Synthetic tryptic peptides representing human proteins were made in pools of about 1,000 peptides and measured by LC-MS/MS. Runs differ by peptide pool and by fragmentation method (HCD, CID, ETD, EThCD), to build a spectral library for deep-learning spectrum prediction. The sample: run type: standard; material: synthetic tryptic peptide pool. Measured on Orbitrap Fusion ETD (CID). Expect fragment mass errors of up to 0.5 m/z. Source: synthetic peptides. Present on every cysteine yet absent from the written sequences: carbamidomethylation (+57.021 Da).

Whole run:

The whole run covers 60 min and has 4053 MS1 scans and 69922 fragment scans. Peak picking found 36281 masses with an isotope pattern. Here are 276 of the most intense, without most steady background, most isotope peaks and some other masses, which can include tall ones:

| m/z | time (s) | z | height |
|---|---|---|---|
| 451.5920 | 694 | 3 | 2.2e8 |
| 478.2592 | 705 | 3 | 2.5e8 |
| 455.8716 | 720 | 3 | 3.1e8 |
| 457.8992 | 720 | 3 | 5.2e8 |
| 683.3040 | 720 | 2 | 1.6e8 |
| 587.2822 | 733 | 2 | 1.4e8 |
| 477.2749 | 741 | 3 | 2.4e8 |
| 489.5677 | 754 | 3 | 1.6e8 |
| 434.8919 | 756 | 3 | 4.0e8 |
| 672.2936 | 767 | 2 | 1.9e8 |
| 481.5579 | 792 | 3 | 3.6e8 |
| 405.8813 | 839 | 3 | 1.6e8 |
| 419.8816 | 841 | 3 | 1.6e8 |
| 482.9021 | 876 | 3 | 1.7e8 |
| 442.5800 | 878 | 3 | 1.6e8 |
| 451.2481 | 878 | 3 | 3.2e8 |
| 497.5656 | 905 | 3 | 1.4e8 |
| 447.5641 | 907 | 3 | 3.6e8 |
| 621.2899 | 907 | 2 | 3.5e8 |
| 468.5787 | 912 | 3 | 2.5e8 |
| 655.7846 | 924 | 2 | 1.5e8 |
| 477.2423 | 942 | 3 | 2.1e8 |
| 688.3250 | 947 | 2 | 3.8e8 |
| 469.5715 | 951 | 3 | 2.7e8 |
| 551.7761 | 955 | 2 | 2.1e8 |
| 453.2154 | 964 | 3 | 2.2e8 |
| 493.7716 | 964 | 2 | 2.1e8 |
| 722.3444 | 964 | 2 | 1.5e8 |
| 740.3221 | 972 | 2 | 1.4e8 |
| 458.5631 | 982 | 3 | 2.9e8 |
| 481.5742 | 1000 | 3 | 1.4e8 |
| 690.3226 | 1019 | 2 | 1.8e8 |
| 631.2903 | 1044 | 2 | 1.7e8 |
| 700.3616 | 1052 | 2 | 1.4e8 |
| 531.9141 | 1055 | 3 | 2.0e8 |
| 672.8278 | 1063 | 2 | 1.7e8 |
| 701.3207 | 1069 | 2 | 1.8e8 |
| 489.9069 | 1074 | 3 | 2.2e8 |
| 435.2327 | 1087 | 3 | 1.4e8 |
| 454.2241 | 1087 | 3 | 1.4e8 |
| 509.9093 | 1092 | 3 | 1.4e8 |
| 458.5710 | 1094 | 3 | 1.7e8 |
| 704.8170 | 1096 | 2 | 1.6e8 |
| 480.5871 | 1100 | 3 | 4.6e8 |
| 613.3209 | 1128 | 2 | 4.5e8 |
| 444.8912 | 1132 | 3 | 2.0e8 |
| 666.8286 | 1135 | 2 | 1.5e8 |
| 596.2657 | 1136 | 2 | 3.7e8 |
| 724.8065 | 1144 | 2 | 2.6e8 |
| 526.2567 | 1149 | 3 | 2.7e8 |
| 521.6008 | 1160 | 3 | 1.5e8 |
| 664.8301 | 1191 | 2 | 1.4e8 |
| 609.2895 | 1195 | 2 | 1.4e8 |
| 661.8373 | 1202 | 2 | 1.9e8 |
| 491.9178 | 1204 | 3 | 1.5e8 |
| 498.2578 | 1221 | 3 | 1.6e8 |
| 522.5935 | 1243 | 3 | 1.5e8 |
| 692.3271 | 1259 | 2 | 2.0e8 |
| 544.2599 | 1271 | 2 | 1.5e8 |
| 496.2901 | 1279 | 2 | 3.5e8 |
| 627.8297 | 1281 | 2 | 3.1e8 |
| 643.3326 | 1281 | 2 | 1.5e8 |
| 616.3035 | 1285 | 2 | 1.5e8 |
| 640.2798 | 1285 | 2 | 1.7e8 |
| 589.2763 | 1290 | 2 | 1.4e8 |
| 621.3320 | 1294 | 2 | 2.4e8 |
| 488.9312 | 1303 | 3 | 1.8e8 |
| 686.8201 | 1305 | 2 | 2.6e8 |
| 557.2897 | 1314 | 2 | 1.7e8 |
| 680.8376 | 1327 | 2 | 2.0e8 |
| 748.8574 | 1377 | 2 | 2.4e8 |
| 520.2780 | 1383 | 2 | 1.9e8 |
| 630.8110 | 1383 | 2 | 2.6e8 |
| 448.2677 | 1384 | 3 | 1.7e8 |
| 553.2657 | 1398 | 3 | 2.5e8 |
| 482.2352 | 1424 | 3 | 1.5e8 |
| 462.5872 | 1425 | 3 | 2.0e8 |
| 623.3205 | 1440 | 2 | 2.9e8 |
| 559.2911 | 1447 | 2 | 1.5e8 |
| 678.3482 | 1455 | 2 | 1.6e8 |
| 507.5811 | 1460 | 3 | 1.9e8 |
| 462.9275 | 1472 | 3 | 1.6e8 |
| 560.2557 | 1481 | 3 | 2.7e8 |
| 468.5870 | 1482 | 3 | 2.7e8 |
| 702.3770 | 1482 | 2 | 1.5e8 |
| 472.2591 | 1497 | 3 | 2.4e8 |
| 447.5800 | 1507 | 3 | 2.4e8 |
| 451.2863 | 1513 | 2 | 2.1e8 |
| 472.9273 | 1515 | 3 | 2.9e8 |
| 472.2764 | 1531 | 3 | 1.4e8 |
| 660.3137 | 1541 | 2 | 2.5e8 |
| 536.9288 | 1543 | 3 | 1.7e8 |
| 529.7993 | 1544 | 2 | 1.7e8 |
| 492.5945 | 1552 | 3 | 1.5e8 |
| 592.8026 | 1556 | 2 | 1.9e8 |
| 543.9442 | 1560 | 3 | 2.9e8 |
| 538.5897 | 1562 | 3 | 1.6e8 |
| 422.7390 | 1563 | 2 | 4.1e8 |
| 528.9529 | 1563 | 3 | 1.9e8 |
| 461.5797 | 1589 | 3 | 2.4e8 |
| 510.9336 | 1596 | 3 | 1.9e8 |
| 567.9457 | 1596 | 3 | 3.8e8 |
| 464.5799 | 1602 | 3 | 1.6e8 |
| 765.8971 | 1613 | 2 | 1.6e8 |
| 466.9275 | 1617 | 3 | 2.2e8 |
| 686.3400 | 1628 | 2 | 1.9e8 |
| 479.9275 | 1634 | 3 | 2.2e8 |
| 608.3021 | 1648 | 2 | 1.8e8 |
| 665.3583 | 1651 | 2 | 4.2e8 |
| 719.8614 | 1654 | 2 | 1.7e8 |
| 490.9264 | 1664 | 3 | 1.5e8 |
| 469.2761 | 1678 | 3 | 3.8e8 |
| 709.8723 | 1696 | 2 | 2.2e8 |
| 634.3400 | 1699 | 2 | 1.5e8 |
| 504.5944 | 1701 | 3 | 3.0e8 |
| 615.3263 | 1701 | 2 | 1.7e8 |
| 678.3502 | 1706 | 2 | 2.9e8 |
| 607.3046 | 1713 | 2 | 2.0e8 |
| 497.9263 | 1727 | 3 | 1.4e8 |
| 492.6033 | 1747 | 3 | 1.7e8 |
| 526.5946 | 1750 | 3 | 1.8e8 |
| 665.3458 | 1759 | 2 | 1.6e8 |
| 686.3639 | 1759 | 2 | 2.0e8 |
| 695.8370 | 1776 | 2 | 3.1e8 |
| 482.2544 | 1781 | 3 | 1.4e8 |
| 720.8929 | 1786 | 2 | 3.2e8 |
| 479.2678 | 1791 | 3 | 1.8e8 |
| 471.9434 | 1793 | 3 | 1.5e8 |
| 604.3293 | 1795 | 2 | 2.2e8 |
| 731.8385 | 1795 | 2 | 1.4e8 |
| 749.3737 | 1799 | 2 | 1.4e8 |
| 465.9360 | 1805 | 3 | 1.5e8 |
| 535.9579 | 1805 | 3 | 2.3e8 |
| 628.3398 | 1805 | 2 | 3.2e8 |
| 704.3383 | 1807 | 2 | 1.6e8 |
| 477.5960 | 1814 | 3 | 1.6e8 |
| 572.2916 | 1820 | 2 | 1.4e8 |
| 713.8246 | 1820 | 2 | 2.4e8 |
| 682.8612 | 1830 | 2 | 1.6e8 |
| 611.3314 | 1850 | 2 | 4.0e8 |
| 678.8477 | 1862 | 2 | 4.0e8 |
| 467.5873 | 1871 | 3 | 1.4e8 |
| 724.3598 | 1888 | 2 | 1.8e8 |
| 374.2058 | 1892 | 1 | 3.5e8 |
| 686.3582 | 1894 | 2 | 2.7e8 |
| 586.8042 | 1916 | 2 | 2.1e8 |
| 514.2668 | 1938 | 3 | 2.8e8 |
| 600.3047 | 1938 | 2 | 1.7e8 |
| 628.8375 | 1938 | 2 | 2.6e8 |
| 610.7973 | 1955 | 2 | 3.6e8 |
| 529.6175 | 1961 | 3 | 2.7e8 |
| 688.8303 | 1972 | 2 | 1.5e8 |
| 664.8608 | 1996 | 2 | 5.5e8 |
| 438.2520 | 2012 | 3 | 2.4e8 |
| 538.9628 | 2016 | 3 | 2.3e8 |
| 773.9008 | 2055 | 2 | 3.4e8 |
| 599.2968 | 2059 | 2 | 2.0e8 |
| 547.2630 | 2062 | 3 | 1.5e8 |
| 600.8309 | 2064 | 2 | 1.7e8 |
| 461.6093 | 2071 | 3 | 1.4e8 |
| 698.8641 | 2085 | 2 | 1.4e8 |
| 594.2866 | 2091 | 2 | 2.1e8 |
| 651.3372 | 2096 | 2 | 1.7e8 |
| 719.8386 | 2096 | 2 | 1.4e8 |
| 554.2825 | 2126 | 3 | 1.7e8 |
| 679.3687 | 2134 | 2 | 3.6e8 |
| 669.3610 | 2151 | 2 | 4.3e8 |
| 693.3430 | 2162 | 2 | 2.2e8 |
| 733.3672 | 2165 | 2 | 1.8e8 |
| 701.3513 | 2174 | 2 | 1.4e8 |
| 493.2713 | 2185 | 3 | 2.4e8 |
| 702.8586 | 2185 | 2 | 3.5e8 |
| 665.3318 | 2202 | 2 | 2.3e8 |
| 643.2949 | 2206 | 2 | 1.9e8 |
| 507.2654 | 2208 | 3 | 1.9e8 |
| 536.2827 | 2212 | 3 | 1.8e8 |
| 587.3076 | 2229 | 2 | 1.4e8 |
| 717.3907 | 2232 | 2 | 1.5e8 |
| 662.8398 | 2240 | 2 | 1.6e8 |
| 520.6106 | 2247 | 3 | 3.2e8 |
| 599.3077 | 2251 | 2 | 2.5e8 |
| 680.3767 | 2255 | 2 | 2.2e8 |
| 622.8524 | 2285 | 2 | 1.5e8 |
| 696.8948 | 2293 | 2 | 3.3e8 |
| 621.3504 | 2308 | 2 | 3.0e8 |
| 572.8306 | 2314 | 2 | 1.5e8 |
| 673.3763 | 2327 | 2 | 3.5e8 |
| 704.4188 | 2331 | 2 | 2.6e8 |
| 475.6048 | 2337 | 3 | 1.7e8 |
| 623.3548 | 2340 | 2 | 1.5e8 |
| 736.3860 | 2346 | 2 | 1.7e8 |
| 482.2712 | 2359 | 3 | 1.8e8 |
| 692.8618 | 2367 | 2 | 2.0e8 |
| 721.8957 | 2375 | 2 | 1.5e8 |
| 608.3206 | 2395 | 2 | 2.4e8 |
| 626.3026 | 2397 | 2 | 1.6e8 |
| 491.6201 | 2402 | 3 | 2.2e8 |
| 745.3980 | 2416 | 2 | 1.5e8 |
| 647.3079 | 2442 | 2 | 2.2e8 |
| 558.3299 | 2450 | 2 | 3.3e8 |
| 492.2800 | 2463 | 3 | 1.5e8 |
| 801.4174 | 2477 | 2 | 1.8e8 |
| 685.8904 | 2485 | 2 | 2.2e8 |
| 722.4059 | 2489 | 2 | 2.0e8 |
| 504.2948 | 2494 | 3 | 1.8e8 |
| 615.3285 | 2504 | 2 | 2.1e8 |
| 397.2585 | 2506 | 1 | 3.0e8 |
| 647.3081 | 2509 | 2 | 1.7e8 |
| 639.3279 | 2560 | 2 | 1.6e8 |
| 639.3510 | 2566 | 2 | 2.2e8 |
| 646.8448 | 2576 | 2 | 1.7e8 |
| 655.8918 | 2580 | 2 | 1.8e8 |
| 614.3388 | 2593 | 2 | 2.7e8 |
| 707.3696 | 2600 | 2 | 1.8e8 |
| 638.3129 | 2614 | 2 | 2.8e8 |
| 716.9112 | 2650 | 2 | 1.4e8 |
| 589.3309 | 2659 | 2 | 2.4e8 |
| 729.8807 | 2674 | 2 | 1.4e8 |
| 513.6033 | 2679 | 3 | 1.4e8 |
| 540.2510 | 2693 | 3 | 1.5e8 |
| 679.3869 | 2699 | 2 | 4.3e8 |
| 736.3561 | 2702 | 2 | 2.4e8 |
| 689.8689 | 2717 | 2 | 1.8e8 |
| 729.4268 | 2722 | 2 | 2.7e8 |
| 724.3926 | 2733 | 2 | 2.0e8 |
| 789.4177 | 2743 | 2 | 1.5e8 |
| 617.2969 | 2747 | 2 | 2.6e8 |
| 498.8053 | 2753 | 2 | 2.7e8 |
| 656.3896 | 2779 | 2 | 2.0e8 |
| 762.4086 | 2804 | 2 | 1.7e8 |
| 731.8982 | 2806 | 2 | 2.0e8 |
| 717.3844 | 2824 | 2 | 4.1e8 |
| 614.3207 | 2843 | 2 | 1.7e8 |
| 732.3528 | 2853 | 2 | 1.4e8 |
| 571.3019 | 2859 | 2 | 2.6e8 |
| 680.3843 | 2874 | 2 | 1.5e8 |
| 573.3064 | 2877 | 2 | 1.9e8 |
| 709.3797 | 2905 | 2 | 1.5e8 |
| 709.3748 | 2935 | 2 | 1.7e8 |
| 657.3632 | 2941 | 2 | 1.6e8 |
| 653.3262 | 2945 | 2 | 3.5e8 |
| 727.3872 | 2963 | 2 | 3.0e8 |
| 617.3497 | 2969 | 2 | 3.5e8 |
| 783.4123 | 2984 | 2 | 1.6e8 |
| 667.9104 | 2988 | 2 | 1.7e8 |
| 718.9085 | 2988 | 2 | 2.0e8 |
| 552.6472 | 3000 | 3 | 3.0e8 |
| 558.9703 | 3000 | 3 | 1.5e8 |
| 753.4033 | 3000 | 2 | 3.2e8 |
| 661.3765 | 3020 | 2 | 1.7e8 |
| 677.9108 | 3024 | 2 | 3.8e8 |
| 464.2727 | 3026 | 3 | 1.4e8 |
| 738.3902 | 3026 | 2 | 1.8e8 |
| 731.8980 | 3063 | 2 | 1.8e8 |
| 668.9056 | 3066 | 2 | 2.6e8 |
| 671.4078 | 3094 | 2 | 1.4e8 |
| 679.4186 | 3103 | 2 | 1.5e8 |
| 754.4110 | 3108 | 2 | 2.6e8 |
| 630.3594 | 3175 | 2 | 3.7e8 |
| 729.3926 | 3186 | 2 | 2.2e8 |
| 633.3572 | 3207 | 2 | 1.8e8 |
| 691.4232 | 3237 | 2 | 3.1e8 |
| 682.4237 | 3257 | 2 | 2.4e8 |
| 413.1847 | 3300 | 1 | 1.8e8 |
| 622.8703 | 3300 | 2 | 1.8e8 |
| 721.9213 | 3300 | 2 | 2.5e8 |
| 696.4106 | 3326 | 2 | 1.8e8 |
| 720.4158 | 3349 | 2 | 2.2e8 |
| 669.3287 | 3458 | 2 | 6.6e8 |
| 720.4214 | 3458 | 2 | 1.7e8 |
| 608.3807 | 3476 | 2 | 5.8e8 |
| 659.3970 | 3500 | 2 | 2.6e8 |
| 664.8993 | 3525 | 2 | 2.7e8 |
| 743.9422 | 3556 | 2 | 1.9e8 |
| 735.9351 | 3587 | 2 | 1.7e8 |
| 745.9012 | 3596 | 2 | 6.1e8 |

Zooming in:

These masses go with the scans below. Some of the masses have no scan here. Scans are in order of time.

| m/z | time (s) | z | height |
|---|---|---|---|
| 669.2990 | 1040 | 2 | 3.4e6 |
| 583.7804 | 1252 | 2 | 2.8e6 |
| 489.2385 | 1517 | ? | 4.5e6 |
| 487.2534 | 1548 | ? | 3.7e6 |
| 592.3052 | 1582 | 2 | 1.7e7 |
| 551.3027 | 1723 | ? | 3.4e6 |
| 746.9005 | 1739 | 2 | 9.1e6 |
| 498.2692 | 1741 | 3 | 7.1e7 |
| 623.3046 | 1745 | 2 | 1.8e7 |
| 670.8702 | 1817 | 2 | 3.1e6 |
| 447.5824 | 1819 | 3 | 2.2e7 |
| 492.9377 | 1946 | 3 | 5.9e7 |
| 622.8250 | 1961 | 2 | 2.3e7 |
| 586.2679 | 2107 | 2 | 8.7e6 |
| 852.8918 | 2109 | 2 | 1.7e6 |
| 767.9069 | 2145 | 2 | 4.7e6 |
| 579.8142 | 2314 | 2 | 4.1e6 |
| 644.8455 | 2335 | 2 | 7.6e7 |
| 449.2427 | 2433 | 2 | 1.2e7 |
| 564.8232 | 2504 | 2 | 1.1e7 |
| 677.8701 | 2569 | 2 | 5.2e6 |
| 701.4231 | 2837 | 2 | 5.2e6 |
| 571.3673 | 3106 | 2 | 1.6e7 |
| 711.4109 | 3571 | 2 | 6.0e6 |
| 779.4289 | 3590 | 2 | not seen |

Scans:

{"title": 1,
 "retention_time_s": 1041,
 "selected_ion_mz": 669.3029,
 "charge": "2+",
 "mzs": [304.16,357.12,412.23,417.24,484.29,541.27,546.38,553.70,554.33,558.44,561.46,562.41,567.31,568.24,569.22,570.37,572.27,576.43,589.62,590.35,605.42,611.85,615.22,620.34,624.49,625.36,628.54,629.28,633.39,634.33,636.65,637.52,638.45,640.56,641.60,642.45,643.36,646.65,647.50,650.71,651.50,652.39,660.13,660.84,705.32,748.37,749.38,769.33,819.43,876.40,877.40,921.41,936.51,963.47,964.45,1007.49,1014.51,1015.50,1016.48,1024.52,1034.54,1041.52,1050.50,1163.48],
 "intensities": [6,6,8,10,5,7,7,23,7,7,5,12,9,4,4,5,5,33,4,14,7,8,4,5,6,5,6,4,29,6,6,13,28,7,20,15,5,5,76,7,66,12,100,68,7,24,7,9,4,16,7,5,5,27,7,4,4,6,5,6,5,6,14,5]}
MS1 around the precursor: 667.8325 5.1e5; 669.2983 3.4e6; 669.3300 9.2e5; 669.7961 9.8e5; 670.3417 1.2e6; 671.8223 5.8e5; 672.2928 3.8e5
Peptide matches:
#1 DATSSQDSELER, 90%
Peak labels:
ion	m/z
y2	304.16
b4-H2O	357.12
y3	417.24
y4	546.38
y10-H2O++	567.31
b6-H2O	572.27
y10++	576.43
b6	590.35
y11++	611.85
y5	633.39
y5 isotope	634.33
prec-H2O++	660.13
b7	705.32
y6	748.37
y6 isotope	749.38
y7	876.40
y7 isotope	877.40
b9	921.41
y8	963.47
y8 isotope	964.45
b10	1034.54
y9	1050.50
b11	1163.48

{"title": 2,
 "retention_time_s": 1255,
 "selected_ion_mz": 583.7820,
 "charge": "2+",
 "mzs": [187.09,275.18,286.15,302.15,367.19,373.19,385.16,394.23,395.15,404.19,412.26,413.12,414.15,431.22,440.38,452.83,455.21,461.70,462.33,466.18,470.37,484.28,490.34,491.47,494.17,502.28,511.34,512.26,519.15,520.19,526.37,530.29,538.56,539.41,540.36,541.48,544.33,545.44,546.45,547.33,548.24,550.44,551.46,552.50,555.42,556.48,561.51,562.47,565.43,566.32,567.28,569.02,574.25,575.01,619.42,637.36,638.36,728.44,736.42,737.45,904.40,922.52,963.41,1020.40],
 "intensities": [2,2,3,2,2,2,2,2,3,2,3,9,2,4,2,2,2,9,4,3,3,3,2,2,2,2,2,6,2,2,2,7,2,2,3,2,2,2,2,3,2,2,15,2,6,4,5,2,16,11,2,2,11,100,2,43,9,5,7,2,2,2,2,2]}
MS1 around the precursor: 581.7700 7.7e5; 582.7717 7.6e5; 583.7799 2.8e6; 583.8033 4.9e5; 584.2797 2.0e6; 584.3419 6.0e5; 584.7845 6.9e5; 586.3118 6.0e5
Peptide matches:
#1 EDGEVPQHAGK, 99%
Peak labels:
ion	m/z
y2-NH3	187.09
y4	412.26
b4-H2O	413.12
b4-H2O isotope	414.15
b4	431.22
y9++	461.70
b5-H2O	512.26
b5	530.29
y5	540.36
prec-H2O++	575.01
y6-H2O	619.42
y6	637.36
y6 isotope	638.36
y7	736.42
y9	922.52

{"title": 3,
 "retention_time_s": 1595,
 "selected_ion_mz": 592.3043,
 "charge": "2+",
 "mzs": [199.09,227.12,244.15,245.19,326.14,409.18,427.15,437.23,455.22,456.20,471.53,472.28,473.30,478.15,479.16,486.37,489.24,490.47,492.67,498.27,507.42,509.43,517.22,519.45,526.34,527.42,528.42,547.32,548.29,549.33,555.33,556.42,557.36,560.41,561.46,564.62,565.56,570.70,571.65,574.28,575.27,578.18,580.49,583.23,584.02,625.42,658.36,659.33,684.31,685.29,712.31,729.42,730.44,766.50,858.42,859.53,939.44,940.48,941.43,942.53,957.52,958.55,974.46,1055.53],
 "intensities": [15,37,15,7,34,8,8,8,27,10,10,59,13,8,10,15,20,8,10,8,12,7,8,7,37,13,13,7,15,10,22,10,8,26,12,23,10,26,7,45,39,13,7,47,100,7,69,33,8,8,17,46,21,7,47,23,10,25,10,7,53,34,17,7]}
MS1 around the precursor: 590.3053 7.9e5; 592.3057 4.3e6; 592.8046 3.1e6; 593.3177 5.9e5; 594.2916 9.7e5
Peptide matches:
#1 PEVEAGEPSLR, 99%
Peak labels:
ion	m/z
a2	199.09
b2	227.12
b3	326.14
a4	427.15
b4-H2O	437.23
b4	455.22
b4 isotope	456.20
y4	472.28
y4 isotope	473.30
y9++	479.16
a5	498.27
b5	526.34
b5 isotope	527.42
a6	555.33
y6	658.36
y6 isotope	659.33
a7	684.31
b7	712.31
y7	729.42
y7 isotope	730.44
y8	858.42
y8 isotope	859.53
y9-H2O	939.44
y9-NH3	940.48
y9-NH3 isotope	941.43
y9	957.52
y9 isotope	958.55

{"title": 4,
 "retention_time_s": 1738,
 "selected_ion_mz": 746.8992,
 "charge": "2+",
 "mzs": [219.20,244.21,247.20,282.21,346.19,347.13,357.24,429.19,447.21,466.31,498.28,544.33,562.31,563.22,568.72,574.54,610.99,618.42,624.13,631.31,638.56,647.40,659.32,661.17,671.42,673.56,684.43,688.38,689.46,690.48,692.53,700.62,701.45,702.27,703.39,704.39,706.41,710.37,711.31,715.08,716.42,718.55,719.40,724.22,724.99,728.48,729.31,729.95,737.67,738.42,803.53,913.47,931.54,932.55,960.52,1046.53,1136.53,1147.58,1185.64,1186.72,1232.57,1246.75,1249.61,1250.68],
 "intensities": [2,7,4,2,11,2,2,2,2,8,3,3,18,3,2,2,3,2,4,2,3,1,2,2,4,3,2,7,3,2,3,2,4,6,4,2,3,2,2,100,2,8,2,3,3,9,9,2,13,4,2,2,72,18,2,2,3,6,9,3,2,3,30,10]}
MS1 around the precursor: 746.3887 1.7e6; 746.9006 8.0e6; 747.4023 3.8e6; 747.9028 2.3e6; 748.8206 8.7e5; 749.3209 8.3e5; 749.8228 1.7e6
Peptide matches:
#1 M(ox)VVTDPRYSALPK, 99%
Peak labels:
ion	m/z
y2	244.21
b2	247.20
b3	346.19
y3	357.24
b4-H2O	429.19
b4	447.21
y8++	466.31
y5-NH3	498.28
b5-H2O	544.33
b5	562.31
b5 isotope	563.22
b6	659.32
y12++	673.56
prec-H2O++	737.67
y8	931.54
y8 isotope	932.55
b8-H2O	960.52
y9	1046.53
b10	1136.53
y10	1147.58
y11	1246.75
b11	1249.61
b11 isotope	1250.68

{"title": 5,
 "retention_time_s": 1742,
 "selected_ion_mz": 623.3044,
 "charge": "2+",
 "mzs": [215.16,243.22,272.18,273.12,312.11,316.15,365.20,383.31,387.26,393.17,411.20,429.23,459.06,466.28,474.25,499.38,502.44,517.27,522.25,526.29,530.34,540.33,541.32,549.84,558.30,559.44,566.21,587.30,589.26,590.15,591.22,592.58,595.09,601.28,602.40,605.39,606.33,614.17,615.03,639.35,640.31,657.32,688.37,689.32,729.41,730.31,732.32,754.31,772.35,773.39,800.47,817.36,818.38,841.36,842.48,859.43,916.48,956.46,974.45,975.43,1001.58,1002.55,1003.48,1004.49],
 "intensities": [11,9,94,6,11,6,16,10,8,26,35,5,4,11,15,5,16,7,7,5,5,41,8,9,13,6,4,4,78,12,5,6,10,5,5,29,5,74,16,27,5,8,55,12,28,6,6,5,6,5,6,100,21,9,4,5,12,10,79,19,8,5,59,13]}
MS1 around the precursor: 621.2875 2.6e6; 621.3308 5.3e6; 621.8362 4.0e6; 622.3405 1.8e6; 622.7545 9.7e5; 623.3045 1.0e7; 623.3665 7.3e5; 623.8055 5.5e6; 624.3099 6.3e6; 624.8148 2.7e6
Peptide matches:
#1 EISVEVDSDPR, 99%
Peak labels:
ion	m/z
a2	215.16
b2	243.22
y2	272.18
b3-H2O	312.11
y3	387.26
b4-H2O	411.20
b4	429.23
y4	474.25
y9++	502.44
a5	530.34
b5-H2O	540.33
b5-H2O isotope	541.32
b5	558.30
b5 isotope	559.44
y5	589.26
y5 isotope	590.15
prec-H2O++	614.17
b6-H2O	639.35
b6-H2O isotope	640.31
b6	657.32
y6	688.37
y6 isotope	689.32
b7-H2O	754.31
b7	772.35
y7	817.36
y7 isotope	818.38
b8-H2O	841.36
b8-H2O isotope	842.48
b8	859.43
y8	916.48
b9-H2O	956.46
b9	974.45
b9 isotope	975.43
y9	1003.48
y9 isotope	1004.49

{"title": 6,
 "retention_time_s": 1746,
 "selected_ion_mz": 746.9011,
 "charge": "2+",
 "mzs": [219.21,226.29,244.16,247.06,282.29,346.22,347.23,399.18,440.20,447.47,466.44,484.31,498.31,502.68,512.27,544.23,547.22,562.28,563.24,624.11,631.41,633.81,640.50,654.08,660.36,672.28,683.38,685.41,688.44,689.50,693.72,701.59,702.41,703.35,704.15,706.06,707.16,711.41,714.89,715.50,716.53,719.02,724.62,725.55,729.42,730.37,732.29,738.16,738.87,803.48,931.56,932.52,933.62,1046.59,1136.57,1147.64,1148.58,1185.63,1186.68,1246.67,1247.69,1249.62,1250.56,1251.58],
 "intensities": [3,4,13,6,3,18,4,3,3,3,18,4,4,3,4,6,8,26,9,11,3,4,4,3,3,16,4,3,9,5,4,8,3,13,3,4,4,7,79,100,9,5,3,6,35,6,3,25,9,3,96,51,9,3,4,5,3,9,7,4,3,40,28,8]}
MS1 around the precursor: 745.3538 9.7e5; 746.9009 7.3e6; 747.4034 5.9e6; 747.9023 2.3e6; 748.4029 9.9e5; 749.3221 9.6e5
Same precursor as scan 4 and at about the same time. Shared peaks include scan 4's b10, b11, y2, y8, y8++, y9, y10 and y11.
Peptide matches:
#1 M(ox)VVTDPRYSALPK, 99%
Peak labels:
ion	m/z
a2	219.21
y2	244.16
b2	247.06
b3	346.22
y8++	466.44
y5-NH3	498.31
b5-H2O	544.23
b5	562.28
b5 isotope	563.24
y11++	624.11
a6	631.41
y6-H2O	660.36
prec-H2O++	738.16
prec-NH3++	738.87
y8	931.56
y8 isotope	932.52
y9	1046.59
b10	1136.57
y10	1147.64
y10 isotope	1148.58
y11	1246.67
y11 isotope	1247.69
b11	1249.62
b11 isotope	1250.56

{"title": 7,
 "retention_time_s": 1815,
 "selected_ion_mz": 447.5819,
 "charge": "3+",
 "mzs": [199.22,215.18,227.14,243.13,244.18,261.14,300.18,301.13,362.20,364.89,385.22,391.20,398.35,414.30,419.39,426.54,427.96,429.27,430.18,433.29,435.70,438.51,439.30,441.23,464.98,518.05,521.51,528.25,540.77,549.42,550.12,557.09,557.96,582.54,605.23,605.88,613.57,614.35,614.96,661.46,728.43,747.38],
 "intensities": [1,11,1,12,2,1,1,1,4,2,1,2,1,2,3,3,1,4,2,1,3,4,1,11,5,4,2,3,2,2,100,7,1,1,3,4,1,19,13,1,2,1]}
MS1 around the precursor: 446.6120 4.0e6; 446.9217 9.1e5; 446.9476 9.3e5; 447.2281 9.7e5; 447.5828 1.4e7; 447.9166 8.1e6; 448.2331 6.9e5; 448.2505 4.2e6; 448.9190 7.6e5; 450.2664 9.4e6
Peptide matches:
#1 IEGITVTVHM(ox)PK, 99%
Peak labels:
ion	m/z
a2	215.18
b2	243.13
y7++	414.30
y8++	464.98
y9++	521.51
y4	528.25
b10++	549.42
y10++	550.12
y11++	614.35

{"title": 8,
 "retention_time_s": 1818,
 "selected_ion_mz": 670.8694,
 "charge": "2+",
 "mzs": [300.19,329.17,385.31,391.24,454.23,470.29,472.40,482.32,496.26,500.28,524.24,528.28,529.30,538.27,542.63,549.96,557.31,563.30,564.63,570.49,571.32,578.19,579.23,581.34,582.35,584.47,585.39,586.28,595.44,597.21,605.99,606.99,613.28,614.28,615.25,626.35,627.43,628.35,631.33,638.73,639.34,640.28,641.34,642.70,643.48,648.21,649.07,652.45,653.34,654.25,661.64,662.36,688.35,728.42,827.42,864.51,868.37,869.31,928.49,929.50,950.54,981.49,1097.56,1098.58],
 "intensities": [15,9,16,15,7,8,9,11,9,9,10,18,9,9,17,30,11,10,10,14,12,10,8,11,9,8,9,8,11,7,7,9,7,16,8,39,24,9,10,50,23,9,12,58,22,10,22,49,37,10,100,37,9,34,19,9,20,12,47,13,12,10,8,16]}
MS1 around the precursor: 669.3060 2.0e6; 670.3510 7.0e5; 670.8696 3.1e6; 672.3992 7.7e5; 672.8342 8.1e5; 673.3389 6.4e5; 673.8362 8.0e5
Peptide matches:
#1 IEGITVTVHM(ox)PK, 99%
Peak labels:
ion	m/z
b3	300.19
a4	385.31
y3	391.24
b5-H2O	496.26
y4	528.28
y10++	549.96
a6	585.39
b6-H2O	595.44
b6	613.28
prec-H2O++	661.64
y6	728.42
y7	827.42
y8	928.49
y8 isotope	929.50
b9	950.54
b10	1097.56
y10	1098.58

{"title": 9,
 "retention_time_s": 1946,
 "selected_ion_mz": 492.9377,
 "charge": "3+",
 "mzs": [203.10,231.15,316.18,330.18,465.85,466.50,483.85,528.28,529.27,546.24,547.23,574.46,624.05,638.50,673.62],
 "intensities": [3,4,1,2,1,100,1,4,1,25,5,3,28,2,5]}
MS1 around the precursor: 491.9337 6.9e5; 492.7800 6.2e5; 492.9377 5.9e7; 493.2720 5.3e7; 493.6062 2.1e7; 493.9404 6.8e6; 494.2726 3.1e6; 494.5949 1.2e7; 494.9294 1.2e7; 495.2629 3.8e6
Relative to scan 4, this peptide measures about 15.99 Da lighter. The peaks in common include scan 4's y8++ and y12++. Shifted by that mass: scan 4's b2 to 231.15, b3 to 330.18, b5 to 546.24.
Peptide matches:
#1 MVVTDPRYSALPK, 90%
Peak labels:
ion	m/z
a2	203.10
b2	231.15
b3	330.18
y8++	466.50
b5-H2O	528.28
b5-H2O isotope	529.27
b5	546.24
b5 isotope	547.23
y10++	574.46
y11++	624.05
y12++	673.62

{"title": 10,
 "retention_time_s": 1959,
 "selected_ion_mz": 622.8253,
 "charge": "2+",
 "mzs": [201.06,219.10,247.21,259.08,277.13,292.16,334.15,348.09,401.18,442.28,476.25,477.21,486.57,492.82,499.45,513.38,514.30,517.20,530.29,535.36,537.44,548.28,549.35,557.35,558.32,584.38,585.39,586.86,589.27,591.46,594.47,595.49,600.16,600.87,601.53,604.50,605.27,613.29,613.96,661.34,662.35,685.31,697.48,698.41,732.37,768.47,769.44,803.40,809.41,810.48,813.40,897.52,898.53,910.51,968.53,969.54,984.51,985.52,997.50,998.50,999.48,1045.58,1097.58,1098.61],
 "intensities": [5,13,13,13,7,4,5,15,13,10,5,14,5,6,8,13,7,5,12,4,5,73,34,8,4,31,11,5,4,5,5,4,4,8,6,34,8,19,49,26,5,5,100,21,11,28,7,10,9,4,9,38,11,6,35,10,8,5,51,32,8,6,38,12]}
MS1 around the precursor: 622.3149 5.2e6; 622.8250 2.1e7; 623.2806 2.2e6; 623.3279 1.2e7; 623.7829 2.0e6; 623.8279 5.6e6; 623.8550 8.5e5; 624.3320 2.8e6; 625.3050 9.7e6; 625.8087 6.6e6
Peptide matches:
#1 AKLEAAIAEAEE, 99%
Peak labels:
ion	m/z
y2-H2O	259.08
y2	277.13
y3	348.09
b4	442.28
y4	477.21
b5	513.38
y5-H2O	530.29
y5	548.28
y5 isotope	549.35
b6	584.38
b6 isotope	585.39
prec-H2O++	613.96
y6	661.34
y6 isotope	662.35
b7	697.48
b7 isotope	698.41
y7	732.37
b8	768.47
b8 isotope	769.44
y8	803.40
b9	897.52
b9 isotope	898.53
b10	968.53
b10 isotope	969.54
y10	1045.58
b11	1097.58
b11 isotope	1098.61

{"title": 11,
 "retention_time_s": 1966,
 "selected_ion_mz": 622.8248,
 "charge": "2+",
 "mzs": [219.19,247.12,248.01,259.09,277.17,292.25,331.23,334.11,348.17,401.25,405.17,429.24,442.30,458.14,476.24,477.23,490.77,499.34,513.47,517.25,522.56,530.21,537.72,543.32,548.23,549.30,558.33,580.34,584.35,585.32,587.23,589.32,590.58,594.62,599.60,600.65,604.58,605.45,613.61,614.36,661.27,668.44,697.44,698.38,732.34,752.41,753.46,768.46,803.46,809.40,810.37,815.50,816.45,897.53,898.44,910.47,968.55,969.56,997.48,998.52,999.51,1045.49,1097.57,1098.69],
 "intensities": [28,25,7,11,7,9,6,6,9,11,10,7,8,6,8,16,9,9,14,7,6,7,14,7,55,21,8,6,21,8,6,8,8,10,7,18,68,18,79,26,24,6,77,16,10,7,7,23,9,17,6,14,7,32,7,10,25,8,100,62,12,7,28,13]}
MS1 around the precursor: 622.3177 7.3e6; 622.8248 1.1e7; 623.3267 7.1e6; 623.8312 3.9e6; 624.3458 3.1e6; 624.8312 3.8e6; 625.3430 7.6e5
The same precursor as scan 10 and at about the same time. Shared peaks include scan 10's y2, y3, y4, y5, y6, y7, y8 and y10.
Peptide matches:
#1 AKLEAAIAEAEE, 99%
Peak labels:
ion	m/z
y2-H2O	259.09
y2	277.17
y3	348.17
b4	442.30
y4	477.23
y5-H2O	530.21
y5	548.23
y5 isotope	549.30
b6	584.35
b6 isotope	585.32
y11++	587.23
prec-H2O++	613.61
y6	661.27
b7	697.44
b7 isotope	698.38
y7	732.34
b8	768.46
y8	803.46
b9	897.53
b9 isotope	898.44
b10	968.55
b10 isotope	969.56
y10	1045.49
b11	1097.57
b11 isotope	1098.69

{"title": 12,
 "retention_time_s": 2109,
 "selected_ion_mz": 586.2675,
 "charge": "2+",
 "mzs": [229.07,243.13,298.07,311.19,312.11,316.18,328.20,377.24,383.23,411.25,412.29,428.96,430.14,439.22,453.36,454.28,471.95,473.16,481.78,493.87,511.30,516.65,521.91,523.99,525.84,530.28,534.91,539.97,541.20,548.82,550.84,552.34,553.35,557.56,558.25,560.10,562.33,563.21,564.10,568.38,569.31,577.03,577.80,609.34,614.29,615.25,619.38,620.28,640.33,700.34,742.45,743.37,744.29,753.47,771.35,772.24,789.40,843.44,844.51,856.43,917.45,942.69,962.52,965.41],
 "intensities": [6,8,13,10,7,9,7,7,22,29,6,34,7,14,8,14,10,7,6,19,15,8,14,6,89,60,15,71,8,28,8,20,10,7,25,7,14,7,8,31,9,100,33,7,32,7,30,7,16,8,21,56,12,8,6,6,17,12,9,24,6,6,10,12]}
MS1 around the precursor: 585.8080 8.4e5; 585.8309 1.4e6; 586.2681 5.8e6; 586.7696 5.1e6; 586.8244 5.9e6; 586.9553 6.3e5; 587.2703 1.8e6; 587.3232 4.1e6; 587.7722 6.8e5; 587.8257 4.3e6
Peptide matches:
#1 EWIECAHGIG, 99%
Peak labels:
ion	m/z
b2-H2O	298.07
b2	316.18
y4	383.23
b3-H2O	411.25
b3-H2O isotope	412.29
y8++	428.96
y5	454.28
y9++	521.91
a4	530.28
b9++	548.82
b4	558.25
prec-H2O++	577.03
y6	614.29
y6 isotope	615.25
b5-H2O	700.34
y7	743.37
y7 isotope	744.29
b6-H2O	771.35
b6	789.40
y8	856.43
b8-H2O	965.41

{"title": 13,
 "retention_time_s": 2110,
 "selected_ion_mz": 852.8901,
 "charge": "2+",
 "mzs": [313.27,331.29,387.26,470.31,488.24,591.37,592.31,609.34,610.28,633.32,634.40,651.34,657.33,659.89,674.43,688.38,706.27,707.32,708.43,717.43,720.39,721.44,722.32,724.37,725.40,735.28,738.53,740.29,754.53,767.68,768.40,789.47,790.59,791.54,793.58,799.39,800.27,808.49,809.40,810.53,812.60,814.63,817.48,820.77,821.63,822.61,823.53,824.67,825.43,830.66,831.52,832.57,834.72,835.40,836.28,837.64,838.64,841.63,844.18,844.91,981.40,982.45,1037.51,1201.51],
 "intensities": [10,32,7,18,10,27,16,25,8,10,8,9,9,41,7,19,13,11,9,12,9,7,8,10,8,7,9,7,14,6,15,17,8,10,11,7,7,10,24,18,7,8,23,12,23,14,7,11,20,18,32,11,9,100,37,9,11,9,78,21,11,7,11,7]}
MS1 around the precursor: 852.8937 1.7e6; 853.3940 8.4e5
Peptide matches:
#1 (+26)-VFNTYSNEDYDRR, 90%
Peak labels:
ion	m/z
y2-H2O	313.27
y2	331.29
b3	387.26
b4-H2O	470.31
b4	488.24
y4-H2O	591.37
y4	609.34
y4 isotope	610.28
b5-H2O	633.32
b5	651.34
y10++	659.89
y5-H2O	706.27
b6-H2O	720.39
y5	724.37
b6	738.53
b7-NH3 or y6-H2O	835.40
prec-H2O++	844.18
b8	981.40
b8 isotope	982.45
y8-NH3	1037.51

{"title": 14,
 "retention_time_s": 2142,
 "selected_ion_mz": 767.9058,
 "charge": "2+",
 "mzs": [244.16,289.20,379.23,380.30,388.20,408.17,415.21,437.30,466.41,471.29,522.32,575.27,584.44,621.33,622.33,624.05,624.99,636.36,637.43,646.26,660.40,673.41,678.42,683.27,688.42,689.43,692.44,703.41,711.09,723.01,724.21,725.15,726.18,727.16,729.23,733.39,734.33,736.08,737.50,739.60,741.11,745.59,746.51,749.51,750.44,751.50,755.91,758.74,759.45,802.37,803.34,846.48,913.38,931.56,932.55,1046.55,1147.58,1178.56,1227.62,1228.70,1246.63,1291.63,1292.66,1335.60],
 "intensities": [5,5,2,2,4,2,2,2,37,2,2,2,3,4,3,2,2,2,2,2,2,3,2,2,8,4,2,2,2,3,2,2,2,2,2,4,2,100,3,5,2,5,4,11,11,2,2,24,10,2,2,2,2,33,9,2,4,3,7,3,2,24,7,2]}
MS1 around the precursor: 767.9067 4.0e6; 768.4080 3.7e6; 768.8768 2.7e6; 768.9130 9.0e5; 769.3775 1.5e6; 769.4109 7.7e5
Against scan 6, the neutral mass is about 42.01 Da heavier. The peaks in common include that scan's y2, y8, y8++, y10 and y11++. Moved by the same mass: that scan's b2 to 289.20, b3 to 388.20, b10 to 1178.56, b11 to 1291.63.
Peptide matches:
#1 (ac)-M(ox)VVTDPRYSALPK, 90%
Peak labels:
ion	m/z
y2	244.16
b2	289.20
b3	388.20
y8++	466.41
b4-H2O	471.29
y11++	624.05
y6-H2O	660.40
y6	678.42
b6-H2O	683.27
prec-H2O++	758.74
y8	931.56
y8 isotope	932.55
y10	1147.58
b10	1178.56
b11	1291.63
b11 isotope	1292.66

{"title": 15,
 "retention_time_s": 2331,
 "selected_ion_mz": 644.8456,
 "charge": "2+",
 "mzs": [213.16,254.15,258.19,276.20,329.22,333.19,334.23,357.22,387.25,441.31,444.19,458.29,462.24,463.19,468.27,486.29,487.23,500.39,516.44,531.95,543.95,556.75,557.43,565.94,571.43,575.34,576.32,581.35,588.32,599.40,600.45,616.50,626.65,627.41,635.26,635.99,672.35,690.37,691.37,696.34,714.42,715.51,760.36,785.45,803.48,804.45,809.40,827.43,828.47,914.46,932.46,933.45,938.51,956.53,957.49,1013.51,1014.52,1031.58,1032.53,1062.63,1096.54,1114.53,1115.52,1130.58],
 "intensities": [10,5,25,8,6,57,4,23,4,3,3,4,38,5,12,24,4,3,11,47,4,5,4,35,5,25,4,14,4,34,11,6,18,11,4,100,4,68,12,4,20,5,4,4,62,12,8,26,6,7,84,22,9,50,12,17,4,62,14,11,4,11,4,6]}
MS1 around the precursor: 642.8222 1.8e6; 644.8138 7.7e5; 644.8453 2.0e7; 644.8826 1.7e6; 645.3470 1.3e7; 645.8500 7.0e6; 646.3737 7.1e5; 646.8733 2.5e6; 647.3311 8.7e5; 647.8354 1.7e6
Peptide matches:
#1 SAVVELDLEGTR, 99%
Peak labels:
ion	m/z
b3	258.19
y2	276.20
a4	329.22
y3	333.19
b4	357.22
y4-H2O	444.19
a5	458.29
y4	462.24
y4 isotope	463.19
b5-H2O	468.27
b5	486.29
b5 isotope	487.23
y9++	516.44
y10++	565.94
a6	571.43
y5	575.34
y5 isotope	576.32
b6-H2O	581.35
b6	599.40
b6 isotope	600.45
prec-H2O++	635.99
y6-H2O	672.35
y6	690.37
y6 isotope	691.37
b7-H2O	696.34
b7	714.42
b7 isotope	715.51
y7-H2O	785.45
y7	803.48
y7 isotope	804.45
b8-H2O	809.40
b8	827.43
b8 isotope	828.47
y8-H2O	914.46
y8	932.46
y8 isotope	933.45
b9-H2O	938.51
b9	956.53
b9 isotope	957.49
b10	1013.51
y9	1031.58
y9 isotope	1032.53
b11-H2O	1096.54
b11	1114.53
b11 isotope	1115.52
y10	1130.58

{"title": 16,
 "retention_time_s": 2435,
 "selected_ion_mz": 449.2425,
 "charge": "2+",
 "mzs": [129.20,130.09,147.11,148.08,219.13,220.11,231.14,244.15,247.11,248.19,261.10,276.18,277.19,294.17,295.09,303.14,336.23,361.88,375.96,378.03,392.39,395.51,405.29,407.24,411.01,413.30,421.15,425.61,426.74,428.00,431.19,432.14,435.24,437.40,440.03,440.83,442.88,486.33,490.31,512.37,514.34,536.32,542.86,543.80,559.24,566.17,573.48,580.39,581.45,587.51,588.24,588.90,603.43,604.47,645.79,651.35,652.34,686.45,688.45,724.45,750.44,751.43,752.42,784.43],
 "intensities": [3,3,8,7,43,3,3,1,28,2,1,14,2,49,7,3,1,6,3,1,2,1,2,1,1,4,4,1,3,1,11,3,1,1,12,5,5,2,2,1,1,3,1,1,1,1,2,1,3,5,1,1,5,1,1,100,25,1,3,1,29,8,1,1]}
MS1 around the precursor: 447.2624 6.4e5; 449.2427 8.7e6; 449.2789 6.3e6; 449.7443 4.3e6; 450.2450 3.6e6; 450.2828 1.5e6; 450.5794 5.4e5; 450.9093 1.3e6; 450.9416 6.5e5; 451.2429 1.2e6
Peptide matches:
#1 FVDKLFE, 90%
Peak labels:
ion	m/z
y1	148.08
a2	219.13
b2	247.11
prec-H2O++	440.03
b4	490.31
y4	536.32
b5	603.43
b5 isotope	604.47
y5	651.35
y5 isotope	652.34
y6 or b6	750.44

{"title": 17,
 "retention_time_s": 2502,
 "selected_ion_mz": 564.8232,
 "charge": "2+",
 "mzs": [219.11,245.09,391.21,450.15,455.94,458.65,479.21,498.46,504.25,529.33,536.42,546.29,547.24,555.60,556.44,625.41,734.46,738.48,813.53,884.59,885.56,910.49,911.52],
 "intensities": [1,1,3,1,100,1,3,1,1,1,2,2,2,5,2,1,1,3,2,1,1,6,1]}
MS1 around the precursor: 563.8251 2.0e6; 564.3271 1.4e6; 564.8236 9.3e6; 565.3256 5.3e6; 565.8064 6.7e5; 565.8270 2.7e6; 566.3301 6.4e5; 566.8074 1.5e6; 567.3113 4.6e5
Peptide matches:
#1 FAPPLVIKED, 99%
Peak labels:
ion	m/z
b2	219.11
y3	391.21
y8++	455.94
y4	504.25
b6	625.41
b7	738.48
y7	813.53
y8	910.49
y8 isotope	911.52

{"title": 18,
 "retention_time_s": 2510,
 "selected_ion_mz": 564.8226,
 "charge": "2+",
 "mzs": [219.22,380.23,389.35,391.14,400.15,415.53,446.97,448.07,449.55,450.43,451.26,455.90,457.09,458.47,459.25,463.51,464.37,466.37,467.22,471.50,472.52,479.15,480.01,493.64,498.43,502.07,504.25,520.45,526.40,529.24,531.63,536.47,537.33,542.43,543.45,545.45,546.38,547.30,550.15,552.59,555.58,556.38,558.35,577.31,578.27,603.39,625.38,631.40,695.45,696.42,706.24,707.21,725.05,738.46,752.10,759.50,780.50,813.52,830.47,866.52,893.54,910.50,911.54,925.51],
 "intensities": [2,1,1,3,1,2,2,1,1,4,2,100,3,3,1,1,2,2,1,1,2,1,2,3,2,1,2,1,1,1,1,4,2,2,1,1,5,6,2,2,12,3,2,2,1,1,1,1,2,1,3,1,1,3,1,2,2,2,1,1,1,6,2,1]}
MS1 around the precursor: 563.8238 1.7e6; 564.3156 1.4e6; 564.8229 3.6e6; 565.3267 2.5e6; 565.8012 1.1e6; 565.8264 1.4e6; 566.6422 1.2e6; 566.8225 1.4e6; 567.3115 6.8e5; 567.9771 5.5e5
Same precursor as scan 17 and at about the same time. The peaks in common include scan 17's b7, y3, y7, y8 and y8++.
Peptide matches:
#1 FAPPLVIKED, 99%
Peak labels:
ion	m/z
y3	391.14
y8++	455.90
prec-H2O++	555.58
b7	738.46
y7	813.52
y8	910.50
y8 isotope	911.54

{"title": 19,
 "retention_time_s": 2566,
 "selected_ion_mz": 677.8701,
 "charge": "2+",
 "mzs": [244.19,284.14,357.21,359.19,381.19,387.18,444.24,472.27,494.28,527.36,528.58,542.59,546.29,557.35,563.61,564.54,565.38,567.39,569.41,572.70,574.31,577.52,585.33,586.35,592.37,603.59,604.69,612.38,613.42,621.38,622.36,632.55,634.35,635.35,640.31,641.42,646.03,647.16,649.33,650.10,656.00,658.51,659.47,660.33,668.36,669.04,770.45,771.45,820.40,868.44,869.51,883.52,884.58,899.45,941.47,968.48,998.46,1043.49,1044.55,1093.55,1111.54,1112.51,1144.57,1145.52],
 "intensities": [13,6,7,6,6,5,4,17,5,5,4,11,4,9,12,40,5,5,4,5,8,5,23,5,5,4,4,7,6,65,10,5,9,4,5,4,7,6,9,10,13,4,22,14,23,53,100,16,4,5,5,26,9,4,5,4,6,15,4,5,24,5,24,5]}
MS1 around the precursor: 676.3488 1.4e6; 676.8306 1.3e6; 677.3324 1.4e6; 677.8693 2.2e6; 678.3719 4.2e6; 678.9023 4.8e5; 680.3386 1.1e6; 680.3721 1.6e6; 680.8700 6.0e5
Peptide matches:
#1 LPTCLPVCGLPK, 99%
Peak labels:
ion	m/z
y2	244.19
a3	284.14
y3	357.21
a4	444.24
b4	472.27
a5	557.35
b5-H2O	567.39
y5	574.31
b5	585.33
b5 isotope	586.35
y11++	621.38
prec-H2O++	669.04
y7	770.45
y7 isotope	771.45
y8	883.52
y8 isotope	884.58
b8	941.47
b9	998.46
y9	1043.49
y9 isotope	1044.55
b10-H2O	1093.55
b10	1111.54
b10 isotope	1112.51
y10	1144.57
y10 isotope	1145.52

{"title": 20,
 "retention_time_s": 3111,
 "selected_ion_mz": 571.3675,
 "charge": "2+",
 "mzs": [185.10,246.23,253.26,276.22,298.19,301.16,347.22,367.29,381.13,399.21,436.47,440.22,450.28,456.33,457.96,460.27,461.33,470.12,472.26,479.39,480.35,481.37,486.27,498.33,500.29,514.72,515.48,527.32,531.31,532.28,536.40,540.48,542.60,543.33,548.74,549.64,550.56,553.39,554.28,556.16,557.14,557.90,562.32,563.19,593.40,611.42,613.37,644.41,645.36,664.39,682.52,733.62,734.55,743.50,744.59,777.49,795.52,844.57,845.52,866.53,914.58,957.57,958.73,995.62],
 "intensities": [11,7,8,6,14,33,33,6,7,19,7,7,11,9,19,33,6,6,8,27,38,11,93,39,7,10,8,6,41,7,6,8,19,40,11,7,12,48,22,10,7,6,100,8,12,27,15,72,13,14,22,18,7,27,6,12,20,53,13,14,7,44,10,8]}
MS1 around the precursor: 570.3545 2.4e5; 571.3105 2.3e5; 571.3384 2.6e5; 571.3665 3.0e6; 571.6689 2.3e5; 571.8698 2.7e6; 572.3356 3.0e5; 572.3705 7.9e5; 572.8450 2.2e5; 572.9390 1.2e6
Peptide matches:
#1 ALITVLALAEK, 99%
Peak labels:
ion	m/z
b2	185.10
y2	276.22
b3	298.19
y3	347.22
b4-H2O	381.13
b4	399.21
y4	460.27
y4 isotope	461.33
y9++	479.39
b5-H2O	480.35
b5-H2O isotope	481.37
b5	498.33
y5	531.31
y5 isotope	532.28
prec-H2O++	562.32
b6-H2O	593.40
b6	611.42
y6	644.41
y6 isotope	645.36
b7-H2O	664.39
b7	682.52
y7	743.50
y7 isotope	744.59
b8-H2O	777.49
b8	795.52
y8	844.57
y8 isotope	845.52
b9	866.53
y9	957.57
y9 isotope	958.73
b10	995.62

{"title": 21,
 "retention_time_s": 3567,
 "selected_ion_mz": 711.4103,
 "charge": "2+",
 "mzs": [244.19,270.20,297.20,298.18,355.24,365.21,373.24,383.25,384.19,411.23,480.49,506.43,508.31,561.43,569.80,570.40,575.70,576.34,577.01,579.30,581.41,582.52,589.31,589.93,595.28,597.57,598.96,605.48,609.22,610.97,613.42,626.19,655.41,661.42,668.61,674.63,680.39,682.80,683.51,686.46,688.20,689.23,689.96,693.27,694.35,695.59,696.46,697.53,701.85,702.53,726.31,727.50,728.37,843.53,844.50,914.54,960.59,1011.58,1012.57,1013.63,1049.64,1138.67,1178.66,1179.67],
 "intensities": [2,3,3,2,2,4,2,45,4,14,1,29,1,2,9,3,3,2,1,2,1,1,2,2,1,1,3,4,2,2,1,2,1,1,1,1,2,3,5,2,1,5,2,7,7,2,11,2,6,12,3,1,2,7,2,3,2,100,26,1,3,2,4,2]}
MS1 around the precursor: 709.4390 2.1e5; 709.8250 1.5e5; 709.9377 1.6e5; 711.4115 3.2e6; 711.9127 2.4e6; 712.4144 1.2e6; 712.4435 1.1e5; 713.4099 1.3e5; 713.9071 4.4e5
Peptide matches:
#1 IDS(-h2o)LPAFPLLEPK, 50%
#2 ID(-h2o)SLPAFPLLEPK, 35%
Peak labels (first sequence):
ion	m/z
y2	244.19
a3	270.20
y3	373.24
a4	383.25
b4	411.23
y9++	506.43
b6	579.30
y6	696.46
y6 isotope	697.53
prec-H2O++	702.53
b7	726.31
b7 isotope	727.50
y7	843.53
y7 isotope	844.50
y8	914.54
y9	1011.58
y9 isotope	1012.57
b10	1049.64
b11	1178.66
b11 isotope	1179.67

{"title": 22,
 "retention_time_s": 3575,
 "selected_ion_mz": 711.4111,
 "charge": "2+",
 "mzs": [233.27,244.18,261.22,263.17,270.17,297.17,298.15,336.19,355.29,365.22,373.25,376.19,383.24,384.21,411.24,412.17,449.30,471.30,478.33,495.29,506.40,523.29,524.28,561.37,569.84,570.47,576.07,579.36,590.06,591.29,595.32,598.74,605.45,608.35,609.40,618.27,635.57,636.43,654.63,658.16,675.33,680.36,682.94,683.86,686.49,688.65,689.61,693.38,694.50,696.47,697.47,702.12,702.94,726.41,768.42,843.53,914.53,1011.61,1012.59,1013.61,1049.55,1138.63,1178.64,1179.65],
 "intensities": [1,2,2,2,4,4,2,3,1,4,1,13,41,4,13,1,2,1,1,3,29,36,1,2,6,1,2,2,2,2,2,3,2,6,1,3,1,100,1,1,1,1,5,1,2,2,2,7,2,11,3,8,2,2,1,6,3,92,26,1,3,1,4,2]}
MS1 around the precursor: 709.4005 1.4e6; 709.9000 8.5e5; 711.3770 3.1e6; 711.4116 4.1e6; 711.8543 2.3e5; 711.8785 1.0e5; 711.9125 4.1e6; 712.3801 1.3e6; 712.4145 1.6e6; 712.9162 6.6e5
Peptide matches:
#1 ID(-h2o)SLPAFPLLEPK, 55%
#2 IDS(-h2o)LPAFPLLEPK, 35%
Peak labels (first sequence):
ion	m/z
y2	244.18
a3	270.17
b3	298.15
y3	373.25
a4	383.24
b4	411.24
b4 isotope	412.17
y9++	506.40
b6	579.36
y6	696.47
y6 isotope	697.47
b7	726.41
y7	843.53
y8	914.53
y9	1011.61
y9 isotope	1012.59
b10	1049.55
b11	1178.64
b11 isotope	1179.65

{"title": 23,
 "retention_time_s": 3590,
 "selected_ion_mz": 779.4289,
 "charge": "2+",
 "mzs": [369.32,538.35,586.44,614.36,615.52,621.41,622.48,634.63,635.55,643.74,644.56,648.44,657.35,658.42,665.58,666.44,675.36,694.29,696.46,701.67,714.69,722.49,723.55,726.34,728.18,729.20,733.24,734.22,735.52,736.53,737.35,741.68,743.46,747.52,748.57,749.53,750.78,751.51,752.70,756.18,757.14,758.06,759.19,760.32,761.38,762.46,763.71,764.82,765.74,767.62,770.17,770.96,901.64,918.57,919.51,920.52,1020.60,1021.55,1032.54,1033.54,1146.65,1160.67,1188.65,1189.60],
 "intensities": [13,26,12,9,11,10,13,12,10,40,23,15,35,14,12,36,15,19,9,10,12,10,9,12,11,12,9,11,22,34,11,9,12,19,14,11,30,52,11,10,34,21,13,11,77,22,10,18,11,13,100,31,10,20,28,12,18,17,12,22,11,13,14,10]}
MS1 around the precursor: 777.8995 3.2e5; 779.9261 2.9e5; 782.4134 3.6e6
Peptide matches:
#1 (ac)-ITAEEALLHPFFK, 85%
Peak labels:
ion	m/z
y4	538.35
b5	586.44
b6	657.35
y5	675.36
prec-H2O++	770.17
y7	901.64
b9	1020.60

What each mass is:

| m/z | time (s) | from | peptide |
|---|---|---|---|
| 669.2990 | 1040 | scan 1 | DATSSQDSELER |
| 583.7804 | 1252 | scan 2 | EDGEVPQHAGK |
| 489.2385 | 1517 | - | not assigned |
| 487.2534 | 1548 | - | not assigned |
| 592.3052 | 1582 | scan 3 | PEVEAGEPSLR |
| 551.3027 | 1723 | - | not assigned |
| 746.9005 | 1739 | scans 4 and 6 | M(ox)VVTDPRYSALPK |
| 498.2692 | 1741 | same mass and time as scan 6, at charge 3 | M(ox)VVTDPRYSALPK |
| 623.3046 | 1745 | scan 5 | EISVEVDSDPR |
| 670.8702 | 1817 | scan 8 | IEGITVTVHM(ox)PK |
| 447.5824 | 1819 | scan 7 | IEGITVTVHM(ox)PK |
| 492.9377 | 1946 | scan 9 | MVVTDPRYSALPK |
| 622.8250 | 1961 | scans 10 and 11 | AKLEAAIAEAEE |
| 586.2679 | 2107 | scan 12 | EWIECAHGIG |
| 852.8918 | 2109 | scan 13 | (+26)-VFNTYSNEDYDRR |
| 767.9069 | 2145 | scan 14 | (ac)-M(ox)VVTDPRYSALPK |
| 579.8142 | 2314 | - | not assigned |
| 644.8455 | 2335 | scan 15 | SAVVELDLEGTR |
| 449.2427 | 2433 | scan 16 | FVDKLFE |
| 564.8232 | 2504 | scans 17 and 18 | FAPPLVIKED |
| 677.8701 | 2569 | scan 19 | LPTCLPVCGLPK |
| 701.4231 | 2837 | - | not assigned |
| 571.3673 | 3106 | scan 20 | ALITVLALAEK |
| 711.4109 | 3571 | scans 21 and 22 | ID(-h2o)SLPAFPLLEPK (site uncertain) |
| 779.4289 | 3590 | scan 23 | (ac)-ITAEEALLHPFFK |